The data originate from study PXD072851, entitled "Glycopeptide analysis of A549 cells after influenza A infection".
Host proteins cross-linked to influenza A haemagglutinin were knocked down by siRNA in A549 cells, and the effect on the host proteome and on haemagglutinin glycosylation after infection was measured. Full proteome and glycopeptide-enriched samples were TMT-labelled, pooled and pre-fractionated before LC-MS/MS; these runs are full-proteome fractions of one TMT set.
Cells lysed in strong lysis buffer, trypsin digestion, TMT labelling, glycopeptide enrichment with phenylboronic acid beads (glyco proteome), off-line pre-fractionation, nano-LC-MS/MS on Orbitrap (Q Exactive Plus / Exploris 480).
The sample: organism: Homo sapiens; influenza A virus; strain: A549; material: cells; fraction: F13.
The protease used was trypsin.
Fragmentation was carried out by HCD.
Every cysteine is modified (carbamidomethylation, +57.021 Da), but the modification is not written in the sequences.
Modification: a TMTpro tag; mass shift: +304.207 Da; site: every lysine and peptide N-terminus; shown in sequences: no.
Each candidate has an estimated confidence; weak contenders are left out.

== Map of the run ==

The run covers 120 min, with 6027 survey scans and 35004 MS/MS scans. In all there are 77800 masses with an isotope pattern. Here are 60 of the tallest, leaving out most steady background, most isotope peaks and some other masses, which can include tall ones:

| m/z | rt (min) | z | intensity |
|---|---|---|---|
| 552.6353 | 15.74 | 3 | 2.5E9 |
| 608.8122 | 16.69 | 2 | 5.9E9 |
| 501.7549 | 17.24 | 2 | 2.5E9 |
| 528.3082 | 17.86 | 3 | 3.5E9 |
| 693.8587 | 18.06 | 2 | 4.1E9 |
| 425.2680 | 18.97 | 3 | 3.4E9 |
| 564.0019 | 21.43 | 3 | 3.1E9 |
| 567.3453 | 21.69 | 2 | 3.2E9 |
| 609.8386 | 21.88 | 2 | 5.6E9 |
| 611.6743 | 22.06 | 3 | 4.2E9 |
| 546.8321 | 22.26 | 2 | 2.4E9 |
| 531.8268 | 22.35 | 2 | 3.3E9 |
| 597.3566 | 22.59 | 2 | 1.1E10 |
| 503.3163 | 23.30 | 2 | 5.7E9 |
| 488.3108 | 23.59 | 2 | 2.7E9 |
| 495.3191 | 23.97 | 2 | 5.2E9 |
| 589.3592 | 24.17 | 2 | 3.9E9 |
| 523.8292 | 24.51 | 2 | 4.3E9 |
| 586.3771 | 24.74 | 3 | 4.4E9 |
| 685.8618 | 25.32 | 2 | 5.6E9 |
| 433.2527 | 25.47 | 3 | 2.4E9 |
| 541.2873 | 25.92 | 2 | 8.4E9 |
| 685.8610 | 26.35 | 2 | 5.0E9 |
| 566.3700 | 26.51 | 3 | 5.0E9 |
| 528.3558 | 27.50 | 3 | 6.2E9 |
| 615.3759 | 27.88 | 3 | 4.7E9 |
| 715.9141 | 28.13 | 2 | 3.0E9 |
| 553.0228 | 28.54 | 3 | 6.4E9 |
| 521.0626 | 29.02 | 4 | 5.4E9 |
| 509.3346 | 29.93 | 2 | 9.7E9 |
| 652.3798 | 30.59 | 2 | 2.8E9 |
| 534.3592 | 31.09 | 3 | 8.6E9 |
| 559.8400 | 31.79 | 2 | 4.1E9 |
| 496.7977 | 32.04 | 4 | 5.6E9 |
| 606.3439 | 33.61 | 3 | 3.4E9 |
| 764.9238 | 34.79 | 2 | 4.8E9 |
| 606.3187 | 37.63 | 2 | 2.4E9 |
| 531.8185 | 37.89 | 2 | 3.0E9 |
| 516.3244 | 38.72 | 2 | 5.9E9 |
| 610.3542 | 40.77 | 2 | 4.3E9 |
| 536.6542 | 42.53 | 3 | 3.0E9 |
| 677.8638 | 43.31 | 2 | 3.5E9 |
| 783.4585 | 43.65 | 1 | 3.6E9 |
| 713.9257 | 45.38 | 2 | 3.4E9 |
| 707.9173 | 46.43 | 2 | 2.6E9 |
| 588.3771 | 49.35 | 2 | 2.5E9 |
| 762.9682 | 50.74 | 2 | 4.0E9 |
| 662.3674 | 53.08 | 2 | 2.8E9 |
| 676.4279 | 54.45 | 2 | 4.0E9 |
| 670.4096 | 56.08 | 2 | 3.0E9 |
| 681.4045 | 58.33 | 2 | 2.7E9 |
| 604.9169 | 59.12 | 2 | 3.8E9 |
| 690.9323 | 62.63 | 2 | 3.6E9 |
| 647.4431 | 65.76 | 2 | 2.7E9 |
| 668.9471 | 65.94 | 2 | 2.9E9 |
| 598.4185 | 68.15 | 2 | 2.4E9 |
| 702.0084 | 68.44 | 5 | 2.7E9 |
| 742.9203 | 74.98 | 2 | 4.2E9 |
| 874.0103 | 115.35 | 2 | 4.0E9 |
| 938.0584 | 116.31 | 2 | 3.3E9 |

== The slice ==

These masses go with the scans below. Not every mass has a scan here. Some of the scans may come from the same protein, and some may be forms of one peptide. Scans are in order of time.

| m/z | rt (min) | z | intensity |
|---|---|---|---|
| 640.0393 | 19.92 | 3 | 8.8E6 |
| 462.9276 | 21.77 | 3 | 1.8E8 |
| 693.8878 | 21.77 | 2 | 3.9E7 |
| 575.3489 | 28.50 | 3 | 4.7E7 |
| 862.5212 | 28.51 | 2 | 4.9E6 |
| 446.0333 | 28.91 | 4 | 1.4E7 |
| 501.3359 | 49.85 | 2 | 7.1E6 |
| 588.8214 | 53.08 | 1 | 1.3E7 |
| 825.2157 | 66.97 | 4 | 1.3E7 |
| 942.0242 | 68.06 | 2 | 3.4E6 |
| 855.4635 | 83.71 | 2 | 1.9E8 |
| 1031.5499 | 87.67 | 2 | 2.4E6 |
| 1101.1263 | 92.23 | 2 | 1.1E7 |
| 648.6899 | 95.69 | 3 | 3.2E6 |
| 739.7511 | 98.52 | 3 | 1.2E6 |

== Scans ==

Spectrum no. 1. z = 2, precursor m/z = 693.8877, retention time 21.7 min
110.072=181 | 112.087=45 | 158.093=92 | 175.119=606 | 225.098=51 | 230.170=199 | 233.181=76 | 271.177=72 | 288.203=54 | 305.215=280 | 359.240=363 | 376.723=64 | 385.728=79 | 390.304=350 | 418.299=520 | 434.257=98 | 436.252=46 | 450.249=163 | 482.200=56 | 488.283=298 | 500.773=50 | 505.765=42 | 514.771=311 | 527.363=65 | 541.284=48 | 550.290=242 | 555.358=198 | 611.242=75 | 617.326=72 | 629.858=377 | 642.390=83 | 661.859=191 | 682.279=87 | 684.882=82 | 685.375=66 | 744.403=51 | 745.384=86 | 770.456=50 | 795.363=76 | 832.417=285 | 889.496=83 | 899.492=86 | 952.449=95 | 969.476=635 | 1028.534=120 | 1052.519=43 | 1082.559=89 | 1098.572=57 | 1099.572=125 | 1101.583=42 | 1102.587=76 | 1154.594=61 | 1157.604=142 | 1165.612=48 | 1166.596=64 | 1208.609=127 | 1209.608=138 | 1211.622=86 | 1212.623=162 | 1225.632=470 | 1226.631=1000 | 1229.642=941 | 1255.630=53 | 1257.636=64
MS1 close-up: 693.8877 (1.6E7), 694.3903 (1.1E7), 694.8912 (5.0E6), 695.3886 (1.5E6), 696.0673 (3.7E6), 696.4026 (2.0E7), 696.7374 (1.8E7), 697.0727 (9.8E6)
Annotated peaks: 110.072 (Imm-H); 112.087 (Imm-R-NH3); 158.093 (y1-NH3); 175.119 (y1); 225.098 (internal HS); 271.177 (y2-NH3); 288.203 (y2); 305.215 (whole tag); 359.240 (y3); 376.723 (b4-H2O++); 385.728 (b4++); 390.304 (a1); 418.299 (b1); 450.249 (b5++); 482.200 (internal HSQE); 488.283 (y4); 505.765 (b6-H2O++); 514.771 (b6++); 527.363 (a2); 541.284 (b7-H2O++); 550.290 (b7++); 555.358 (b2); 617.326 (y5); 642.390 (b3); 684.882 (prec-H2O++); 685.375 (prec-NH3++); 745.384 (y6); 770.456 (b4); 832.417 (y7); 899.492 (b5); 952.449 (y8-NH3); 969.476 (y8); 1028.534 (b6); 1099.572 (b7)
Best match: IHSQEEALR
How sure: 0.99
Protein: Pyridoxal kinase (PDXK, O00764)

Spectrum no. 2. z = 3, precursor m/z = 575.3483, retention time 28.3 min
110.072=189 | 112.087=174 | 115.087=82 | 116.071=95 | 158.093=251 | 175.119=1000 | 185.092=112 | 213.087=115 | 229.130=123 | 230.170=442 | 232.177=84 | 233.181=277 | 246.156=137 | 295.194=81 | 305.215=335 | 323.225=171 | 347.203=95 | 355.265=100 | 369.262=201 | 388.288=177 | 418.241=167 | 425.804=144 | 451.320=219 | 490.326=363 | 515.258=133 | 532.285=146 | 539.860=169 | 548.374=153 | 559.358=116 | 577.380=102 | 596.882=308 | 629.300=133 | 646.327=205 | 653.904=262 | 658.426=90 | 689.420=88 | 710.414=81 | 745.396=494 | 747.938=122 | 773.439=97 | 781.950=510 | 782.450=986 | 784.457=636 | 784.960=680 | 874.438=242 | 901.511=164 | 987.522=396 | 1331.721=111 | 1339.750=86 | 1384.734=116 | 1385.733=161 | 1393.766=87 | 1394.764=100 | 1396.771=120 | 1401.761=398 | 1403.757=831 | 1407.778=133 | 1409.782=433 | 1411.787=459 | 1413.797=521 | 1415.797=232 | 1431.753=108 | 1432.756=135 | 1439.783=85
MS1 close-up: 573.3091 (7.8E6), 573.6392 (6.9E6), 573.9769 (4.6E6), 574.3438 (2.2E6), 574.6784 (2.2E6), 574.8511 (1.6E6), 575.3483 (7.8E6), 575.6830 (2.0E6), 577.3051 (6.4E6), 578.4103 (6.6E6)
Annotated peaks: 112.087 (Imm-R-NH3); 158.093 (y1-NH3); 175.119 (y1); 229.130 (y2-NH3); 246.156 (y2); 305.215 (whole tag); 347.203 (y3); 369.262 (b1++); 418.241 (y4); 425.804 (b2++); 490.326 (b3++); 515.258 (y5-NH3); 532.285 (y5); 539.860 (b4++); 596.882 (b5++); 629.300 (y6-NH3); 646.327 (y6); 653.904 (b6++); 689.420 (b7++); 745.396 (y7); 874.438 (y8); 987.522 (y9)
Best match: KIEVNNATAR
How sure: 0.99
Protein: RNA binding protein fox-1 homolog 1 (RBFOX1, Q9NWB1) (or a close relative)

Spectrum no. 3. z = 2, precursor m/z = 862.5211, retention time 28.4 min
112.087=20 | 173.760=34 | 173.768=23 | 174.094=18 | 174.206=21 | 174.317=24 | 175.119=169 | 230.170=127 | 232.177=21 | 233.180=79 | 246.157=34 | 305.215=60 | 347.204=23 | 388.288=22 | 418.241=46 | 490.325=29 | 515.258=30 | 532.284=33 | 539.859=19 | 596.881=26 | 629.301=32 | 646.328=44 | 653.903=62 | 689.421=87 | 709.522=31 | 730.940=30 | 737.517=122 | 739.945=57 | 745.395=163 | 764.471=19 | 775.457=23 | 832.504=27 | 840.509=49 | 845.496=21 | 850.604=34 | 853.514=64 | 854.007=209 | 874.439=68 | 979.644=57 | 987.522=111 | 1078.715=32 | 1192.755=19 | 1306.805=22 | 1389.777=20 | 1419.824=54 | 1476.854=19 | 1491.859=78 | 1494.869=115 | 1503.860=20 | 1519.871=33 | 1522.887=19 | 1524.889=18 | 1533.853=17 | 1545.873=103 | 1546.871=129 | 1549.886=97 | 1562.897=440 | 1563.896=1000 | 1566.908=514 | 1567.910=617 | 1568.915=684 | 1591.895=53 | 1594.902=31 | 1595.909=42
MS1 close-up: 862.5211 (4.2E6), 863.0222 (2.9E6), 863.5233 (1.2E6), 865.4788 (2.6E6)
The same neutral mass as scan 2, in a different charge state and at about the same time. The peaks in common include that scan's y2, y3, y4, y5, y6, y7, y8 and y9.
Annotated peaks: 112.087 (Imm-R-NH3); 175.119 (y1); 246.157 (y2); 305.215 (whole tag); 347.204 (y3); 418.241 (y4); 515.258 (y5-NH3); 532.284 (y5); 596.881 (b5++); 629.301 (y6-NH3); 646.328 (y6); 653.903 (b6++); 689.421 (b7++); 709.522 (a1); 730.940 (b8-H2O++); 737.517 (b1); 739.945 (b8++); 745.395 (y7); 775.457 (b9++); 850.604 (b2); 853.514 (prec-H2O++); 854.007 (prec-NH3++); 874.439 (y8); 979.644 (b3); 987.522 (y9); 1078.715 (b4); 1192.755 (b5); 1306.805 (b6)
Best match: KIEVNNATAR
How sure: 0.99
Protein: RNA binding protein fox-1 homolog 1 (RBFOX1, Q9NWB1) (or a close relative)

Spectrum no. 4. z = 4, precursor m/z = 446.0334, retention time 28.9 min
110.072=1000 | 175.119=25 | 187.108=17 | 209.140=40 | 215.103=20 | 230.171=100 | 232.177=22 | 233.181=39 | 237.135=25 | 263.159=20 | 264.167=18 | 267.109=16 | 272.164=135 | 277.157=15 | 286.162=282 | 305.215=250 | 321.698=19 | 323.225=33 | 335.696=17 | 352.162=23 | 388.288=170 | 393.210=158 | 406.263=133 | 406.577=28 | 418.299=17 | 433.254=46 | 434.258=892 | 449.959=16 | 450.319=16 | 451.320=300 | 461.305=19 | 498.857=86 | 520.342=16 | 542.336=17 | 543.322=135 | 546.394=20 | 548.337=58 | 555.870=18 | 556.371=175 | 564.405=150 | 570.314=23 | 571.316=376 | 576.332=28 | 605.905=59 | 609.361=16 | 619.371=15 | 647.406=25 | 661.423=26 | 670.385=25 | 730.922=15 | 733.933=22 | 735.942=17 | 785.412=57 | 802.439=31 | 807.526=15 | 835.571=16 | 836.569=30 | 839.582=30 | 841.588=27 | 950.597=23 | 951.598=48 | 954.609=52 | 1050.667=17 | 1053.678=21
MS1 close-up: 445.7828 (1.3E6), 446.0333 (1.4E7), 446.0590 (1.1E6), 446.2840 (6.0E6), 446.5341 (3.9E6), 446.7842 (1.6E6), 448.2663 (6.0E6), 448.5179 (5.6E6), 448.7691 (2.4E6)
Annotated peaks: 110.072 (Imm-H); 187.108 (internal VD-CO); 209.140 (internal HV-CO); 215.103 (internal VD); 237.135 (internal HV); 277.157 (b2-H2O++); 286.162 (b2++); 305.215 (whole tag); 335.696 (b3++); 352.162 (internal HVD); 393.210 (b4++); 406.263 (a1); 406.577 (b5+++); 434.258 (b1); 449.959 (y6+++); 451.320 (y1); 498.857 (y3++); 520.342 (internal DK-CO); 543.322 (a2); 546.394 (y2-H2O); 548.337 (internal DK); 556.371 (y4++); 564.405 (y2); 571.316 (b2); 605.905 (y5++); 609.361 (b5++); 647.406 (internal VDK); 661.423 (internal DKL); 670.385 (b3); 785.412 (b4)
Best match: EHVDKLK
How sure: 0.99
Protein: Cytoplasmic dynein 1 light intermediate chain 1 (DYNC1LI1, Q9Y6G9)

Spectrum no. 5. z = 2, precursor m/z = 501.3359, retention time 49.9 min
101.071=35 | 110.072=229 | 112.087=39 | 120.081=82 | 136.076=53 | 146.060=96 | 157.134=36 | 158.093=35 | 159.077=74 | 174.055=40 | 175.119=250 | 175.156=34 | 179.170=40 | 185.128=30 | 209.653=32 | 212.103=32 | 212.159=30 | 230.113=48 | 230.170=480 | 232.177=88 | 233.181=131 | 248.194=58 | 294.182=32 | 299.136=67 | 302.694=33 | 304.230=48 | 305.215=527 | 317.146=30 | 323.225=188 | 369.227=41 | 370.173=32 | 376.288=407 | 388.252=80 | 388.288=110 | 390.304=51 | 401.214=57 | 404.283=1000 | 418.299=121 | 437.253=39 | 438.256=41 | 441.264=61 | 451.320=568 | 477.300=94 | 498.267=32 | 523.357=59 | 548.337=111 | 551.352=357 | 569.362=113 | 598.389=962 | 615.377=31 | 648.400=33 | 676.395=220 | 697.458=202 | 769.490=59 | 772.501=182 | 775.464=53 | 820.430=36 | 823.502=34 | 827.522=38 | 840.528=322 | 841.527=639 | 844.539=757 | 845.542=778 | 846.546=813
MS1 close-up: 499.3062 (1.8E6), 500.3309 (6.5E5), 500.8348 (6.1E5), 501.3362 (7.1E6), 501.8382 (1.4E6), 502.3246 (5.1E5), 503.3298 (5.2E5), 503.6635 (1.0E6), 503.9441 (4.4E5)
Annotated peaks: no assignments
Best match: no reliable match

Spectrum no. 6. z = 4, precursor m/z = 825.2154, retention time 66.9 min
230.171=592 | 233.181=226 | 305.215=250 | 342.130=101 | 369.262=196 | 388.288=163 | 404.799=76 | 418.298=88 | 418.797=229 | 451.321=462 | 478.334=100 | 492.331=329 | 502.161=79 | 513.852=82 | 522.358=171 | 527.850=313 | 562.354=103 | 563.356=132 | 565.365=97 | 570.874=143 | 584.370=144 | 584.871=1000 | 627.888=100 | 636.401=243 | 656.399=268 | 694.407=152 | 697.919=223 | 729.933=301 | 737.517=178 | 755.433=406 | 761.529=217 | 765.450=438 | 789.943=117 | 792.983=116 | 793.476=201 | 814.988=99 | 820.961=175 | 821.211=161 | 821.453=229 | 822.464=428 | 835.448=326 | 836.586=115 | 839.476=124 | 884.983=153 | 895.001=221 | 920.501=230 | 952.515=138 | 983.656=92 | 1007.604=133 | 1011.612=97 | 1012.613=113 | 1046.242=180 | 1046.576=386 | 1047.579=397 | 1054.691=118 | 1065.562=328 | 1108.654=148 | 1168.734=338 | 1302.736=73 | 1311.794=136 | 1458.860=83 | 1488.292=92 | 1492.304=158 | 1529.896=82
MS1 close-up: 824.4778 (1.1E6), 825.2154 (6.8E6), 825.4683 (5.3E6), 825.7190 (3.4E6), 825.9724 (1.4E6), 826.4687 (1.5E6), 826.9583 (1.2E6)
Annotated peaks: 305.215 (whole tag); 342.130 (internal PED); 369.262 (b1++); 418.797 (b2++); 451.321 (y1); 492.331 (b3++); 502.161 (internal PEDC); 522.358 (y2); 527.850 (b4++); 584.871 (b5++); 627.888 (y6++); 636.401 (y3); 656.399 (y7++); 697.919 (b7++); 729.933 (y8++); 737.517 (b1); 755.433 (b8++); 765.450 (y4); 814.988 (y10++); 820.961 (prec-NH3++++); 821.211 (prec-NH3++++ 13C); 822.464 (y5); 835.448 (b9++); 836.586 (b2); 884.983 (b10++); 895.001 (y11++); 920.501 (b11++); 952.515 (y12++); 983.656 (b3); 1054.691 (b4); 1065.562 (y14++); 1168.734 (b5); 1311.794 (y7); 1458.860 (y8); 1529.896 (y9)
Best match: KVFANPEDCVAFGKGENAK
How sure: 0.99
Protein: Microsomal glutathione S-transferase 1 (MGST1, P10620)

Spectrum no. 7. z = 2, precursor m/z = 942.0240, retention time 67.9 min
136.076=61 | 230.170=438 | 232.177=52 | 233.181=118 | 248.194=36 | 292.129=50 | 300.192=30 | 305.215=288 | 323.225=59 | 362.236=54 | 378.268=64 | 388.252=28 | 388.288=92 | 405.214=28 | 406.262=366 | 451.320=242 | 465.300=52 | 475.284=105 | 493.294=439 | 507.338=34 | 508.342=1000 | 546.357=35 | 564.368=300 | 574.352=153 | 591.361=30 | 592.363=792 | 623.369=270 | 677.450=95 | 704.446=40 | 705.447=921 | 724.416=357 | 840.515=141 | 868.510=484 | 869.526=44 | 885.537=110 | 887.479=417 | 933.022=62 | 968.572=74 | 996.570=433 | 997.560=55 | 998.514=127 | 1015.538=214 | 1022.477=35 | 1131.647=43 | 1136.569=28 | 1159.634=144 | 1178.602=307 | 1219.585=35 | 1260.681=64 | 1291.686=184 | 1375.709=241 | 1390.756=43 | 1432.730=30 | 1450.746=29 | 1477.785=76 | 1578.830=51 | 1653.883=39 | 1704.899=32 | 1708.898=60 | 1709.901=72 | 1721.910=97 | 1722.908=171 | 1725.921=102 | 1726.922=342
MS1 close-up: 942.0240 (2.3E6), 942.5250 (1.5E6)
Annotated peaks: 136.076 (Imm-Y); 292.129 (internal YQ); 300.192 (internal SVL); 305.215 (whole tag); 378.268 (a1); 405.214 (internal LYQ); 406.262 (b1); 451.320 (y1); 465.300 (a2); 475.284 (b2-H2O); 493.294 (b2); 508.342 (y2); 564.368 (a3); 574.352 (b3-H2O); 592.363 (b3); 623.369 (y3); 677.450 (a4); 705.447 (b4); 724.416 (y4); 840.515 (a5); 868.510 (b5); 887.479 (y5); 933.022 (prec-H2O++); 968.572 (a6); 996.570 (b6); 998.514 (y6-NH3); 1015.538 (y6); 1159.634 (b7); 1178.602 (y7); 1260.681 (b8); 1291.686 (y8); 1375.709 (b9); 1390.756 (y9); 1432.730 (b10); 1477.785 (y10)
Best match: TSVLYQYTDGK
How sure: 0.99
Protein: Ras-related protein Rab-27A (RAB27A, P51159)

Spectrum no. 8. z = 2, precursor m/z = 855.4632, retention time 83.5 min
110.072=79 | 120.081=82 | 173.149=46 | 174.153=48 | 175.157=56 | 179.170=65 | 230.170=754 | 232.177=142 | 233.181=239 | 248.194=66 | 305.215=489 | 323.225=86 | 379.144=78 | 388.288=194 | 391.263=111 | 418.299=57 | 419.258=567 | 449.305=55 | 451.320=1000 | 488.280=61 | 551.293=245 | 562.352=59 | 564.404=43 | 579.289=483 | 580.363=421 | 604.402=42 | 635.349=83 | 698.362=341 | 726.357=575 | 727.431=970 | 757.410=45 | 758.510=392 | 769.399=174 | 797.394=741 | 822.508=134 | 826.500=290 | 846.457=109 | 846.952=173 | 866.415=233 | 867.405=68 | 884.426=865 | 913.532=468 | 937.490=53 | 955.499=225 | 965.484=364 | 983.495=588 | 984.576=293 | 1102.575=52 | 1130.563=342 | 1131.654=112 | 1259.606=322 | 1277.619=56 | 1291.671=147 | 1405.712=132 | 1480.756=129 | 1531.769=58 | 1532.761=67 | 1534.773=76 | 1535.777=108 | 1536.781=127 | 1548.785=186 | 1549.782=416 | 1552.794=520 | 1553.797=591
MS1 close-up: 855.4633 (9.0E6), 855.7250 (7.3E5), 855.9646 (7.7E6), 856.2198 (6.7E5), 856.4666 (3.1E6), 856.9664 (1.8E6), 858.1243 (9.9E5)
Annotated peaks: 120.081 (Imm-F); 305.215 (whole tag); 379.144 (internal CFA); 391.263 (a1); 419.258 (b1); 451.320 (y1); 551.293 (a2); 562.352 (y2-H2O); 579.289 (b2); 580.363 (y2); 698.362 (a3); 726.357 (b3); 727.431 (y3); 769.399 (a4); 797.394 (b4); 826.500 (y4); 846.457 (prec-H2O++); 846.952 (prec-NH3++); 866.415 (b5-H2O); 867.405 (b5-NH3); 884.426 (b5); 913.532 (y5); 955.499 (a6); 965.484 (b6-H2O); 983.495 (b6); 984.576 (y6); 1102.575 (a7); 1130.563 (b7); 1259.606 (b8); 1291.671 (y8)
Best match: NCFASVFEK
How sure: 0.99
Protein: Actin-related protein 2/3 complex subunit 2 (ARPC2, O15144)

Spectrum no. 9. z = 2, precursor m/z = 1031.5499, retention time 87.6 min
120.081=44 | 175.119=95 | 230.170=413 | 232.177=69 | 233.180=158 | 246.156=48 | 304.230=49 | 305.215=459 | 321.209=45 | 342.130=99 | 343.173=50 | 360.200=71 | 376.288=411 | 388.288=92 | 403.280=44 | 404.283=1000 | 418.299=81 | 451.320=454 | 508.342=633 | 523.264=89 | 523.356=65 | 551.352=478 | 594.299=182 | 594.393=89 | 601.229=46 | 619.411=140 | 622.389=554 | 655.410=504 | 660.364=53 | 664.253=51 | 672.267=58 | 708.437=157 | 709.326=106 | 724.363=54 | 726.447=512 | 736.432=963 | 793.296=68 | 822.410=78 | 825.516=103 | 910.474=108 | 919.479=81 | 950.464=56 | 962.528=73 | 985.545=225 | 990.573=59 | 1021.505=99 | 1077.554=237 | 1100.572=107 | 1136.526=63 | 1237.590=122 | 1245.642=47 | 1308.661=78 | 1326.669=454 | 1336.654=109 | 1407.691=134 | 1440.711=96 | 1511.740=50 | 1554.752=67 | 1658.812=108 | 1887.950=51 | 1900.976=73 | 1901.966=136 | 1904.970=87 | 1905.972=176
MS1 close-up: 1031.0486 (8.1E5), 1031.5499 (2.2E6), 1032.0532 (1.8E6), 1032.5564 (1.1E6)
Annotated peaks: 120.081 (Imm-F); 305.215 (whole tag); 342.130 (internal PED); 376.288 (a1); 404.283 (b1); 451.320 (y1); 508.342 (y2); 523.356 (a2); 551.352 (b2); 594.393 (a3); 601.229 (internal PEDCV); 622.389 (b3); 655.410 (y3); 672.267 (internal PEDCVA); 708.437 (y4-H2O); 726.447 (y4); 736.432 (b4); 825.516 (y5); 962.528 (b6); 985.545 (y6); 1077.554 (b7); 1100.572 (y7); 1237.590 (b8); 1308.661 (y9-H2O); 1326.669 (y9); 1336.654 (b9); 1407.691 (b10); 1440.711 (y10); 1511.740 (y11); 1554.752 (b11); 1658.812 (y12)
Best match: VFANPEDCVAFGK
How sure: 0.99
Protein: Microsomal glutathione S-transferase 1 (MGST1, P10620)

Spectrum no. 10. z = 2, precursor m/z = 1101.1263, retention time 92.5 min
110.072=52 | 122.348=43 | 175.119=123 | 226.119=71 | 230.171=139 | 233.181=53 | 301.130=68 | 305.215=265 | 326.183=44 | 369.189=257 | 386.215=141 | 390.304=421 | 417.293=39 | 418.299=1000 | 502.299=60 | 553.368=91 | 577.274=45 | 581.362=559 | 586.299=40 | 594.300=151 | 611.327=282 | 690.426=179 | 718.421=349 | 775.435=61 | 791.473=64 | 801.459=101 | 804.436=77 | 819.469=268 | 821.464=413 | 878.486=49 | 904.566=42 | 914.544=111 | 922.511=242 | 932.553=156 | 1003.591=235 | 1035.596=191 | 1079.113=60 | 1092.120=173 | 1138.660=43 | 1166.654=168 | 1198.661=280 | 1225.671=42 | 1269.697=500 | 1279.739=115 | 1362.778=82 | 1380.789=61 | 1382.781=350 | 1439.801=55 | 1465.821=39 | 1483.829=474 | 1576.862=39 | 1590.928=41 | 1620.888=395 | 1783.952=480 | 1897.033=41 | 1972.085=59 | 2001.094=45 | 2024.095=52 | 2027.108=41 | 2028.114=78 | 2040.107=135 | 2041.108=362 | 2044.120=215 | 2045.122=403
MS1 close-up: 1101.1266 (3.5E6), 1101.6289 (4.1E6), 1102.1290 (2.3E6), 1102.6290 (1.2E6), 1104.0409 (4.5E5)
Annotated peaks: 110.072 (Imm-H); 175.119 (y1); 226.119 (internal PQ); 301.130 (internal YH); 305.215 (whole tag); 369.189 (y3-NH3); 386.215 (y3); 390.304 (a1); 418.299 (b1); 553.368 (a2); 581.362 (b2); 594.300 (y5-NH3); 611.327 (y5); 690.426 (a3); 718.421 (b3); 791.473 (a4); 801.459 (b4-H2O); 804.436 (y7-NH3); 819.469 (b4); 821.464 (y7); 914.544 (b5-H2O); 922.511 (y8); 932.553 (b5); 1003.591 (b6); 1035.596 (y9); 1092.120 (prec-H2O++); 1138.660 (a7); 1166.654 (b7); 1198.661 (y10); 1269.697 (y11); 1279.739 (b8); 1362.778 (b9-H2O); 1380.789 (b9); 1382.781 (y12); 1465.821 (y13-H2O); 1483.829 (y13); 1590.928 (b11); 1620.888 (y14); 1783.952 (y15)
Best match: IYHTIAYLTPLPQPNR
How sure: 0.99
Protein: Microsomal glutathione S-transferase 1 (MGST1, P10620)

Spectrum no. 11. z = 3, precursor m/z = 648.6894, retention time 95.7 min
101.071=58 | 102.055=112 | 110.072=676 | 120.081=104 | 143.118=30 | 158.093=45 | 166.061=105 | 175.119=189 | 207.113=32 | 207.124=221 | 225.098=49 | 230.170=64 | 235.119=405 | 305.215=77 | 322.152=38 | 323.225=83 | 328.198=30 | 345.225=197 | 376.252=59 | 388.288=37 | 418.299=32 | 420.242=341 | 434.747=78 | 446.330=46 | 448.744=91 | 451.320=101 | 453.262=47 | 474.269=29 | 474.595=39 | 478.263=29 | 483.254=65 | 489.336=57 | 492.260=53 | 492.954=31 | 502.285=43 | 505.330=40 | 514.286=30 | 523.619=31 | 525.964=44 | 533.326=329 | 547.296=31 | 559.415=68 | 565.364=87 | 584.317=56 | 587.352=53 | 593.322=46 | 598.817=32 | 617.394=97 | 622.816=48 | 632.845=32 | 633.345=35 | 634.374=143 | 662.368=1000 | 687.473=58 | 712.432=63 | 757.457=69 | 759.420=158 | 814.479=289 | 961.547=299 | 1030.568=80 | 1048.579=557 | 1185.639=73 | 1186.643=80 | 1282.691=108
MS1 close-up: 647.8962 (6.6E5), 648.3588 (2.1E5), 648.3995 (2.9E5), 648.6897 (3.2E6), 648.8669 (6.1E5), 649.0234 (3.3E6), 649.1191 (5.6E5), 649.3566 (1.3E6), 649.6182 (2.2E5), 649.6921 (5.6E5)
Annotated peaks: 102.055 (Imm-E); 110.072 (Imm-H); 120.081 (Imm-F); 158.093 (y1-NH3); 175.119 (y1); 207.124 (internal PH-CO); 225.098 (internal HS); 235.119 (internal PH); 305.215 (whole tag); 322.152 (internal PHS); 328.198 (y3-NH3); 345.225 (y3); 420.242 (b1); 448.744 (b5++); 474.269 (y4); 483.254 (b6-H2O++); 492.260 (b6++); 505.330 (a2); 533.326 (b2); 584.317 (y11-H2O++); 587.352 (y5); 593.322 (y11++); 622.816 (b9++); 632.845 (y12-H2O++); 633.345 (y12-H2O++ 13C); 634.374 (a3); 662.368 (b3); 757.457 (y7); 759.420 (b4); 814.479 (y8); 961.547 (y9); 1030.568 (y10-H2O); 1048.579 (y10); 1185.639 (y11); 1186.643 (y11 13C); 1282.691 (y12)
Best match: DLEPHSFGGLLEGIR
How sure: 0.99
Protein: TSC22 domain family protein 4 (TSC22D4, Q9Y3Q8)

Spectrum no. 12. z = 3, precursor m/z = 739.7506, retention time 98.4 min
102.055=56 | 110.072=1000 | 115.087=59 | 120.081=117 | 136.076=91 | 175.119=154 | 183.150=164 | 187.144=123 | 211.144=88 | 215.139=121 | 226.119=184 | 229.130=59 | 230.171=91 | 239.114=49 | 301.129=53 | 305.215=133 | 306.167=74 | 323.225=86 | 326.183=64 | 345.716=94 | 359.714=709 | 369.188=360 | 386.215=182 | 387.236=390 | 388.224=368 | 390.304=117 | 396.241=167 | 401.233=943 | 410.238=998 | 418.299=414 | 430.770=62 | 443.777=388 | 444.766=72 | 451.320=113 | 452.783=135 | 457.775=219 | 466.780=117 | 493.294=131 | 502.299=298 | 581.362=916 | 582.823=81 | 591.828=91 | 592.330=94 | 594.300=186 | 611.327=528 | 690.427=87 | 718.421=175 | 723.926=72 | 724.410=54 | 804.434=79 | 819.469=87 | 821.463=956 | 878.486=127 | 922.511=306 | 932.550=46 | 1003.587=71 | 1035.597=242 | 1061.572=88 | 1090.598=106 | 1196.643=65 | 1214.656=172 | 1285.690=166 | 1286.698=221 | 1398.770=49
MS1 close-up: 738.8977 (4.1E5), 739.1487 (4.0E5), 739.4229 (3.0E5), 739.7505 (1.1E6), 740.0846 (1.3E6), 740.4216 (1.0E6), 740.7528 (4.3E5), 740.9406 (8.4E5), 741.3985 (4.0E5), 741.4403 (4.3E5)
Annotated peaks: no assignments
Best match: unidentified

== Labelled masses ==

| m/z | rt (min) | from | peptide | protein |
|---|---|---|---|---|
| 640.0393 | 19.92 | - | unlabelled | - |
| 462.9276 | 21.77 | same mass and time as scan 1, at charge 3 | IHSQEEALR | PDXK |
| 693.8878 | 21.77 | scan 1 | IHSQEEALR | PDXK |
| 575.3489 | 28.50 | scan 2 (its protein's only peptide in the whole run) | KIEVNNATAR | RBFOX1 (or a close relative) (rests on one peptide) |
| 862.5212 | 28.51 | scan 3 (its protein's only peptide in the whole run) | KIEVNNATAR | RBFOX1 (or a close relative) (rests on one peptide) |
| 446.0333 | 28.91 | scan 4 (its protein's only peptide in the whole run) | EHVDKLK | DYNC1LI1 (rests on one peptide) |
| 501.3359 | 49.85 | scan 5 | unlabelled | - |
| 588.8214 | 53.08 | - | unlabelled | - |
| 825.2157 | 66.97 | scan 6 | KVFANPEDCVAFGKGENAK | MGST1 |
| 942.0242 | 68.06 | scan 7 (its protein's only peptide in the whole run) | TSVLYQYTDGK | RAB27A (rests on one peptide) |
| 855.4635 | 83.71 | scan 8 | NCFASVFEK | ARPC2 |
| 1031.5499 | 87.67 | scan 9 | VFANPEDCVAFGK | MGST1 |
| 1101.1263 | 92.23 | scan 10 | IYHTIAYLTPLPQPNR | MGST1 |
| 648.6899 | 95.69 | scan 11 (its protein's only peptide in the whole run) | DLEPHSFGGLLEGIR | TSC22D4 (rests on one peptide) |
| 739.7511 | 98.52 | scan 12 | unlabelled | - |

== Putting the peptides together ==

- Scans 6, 9 and 10: 3 peptides of Microsomal glutathione S-transferase 1 (MGST1, P10620). These scans cover residues 42-60 and 115-130 of its 155 residues.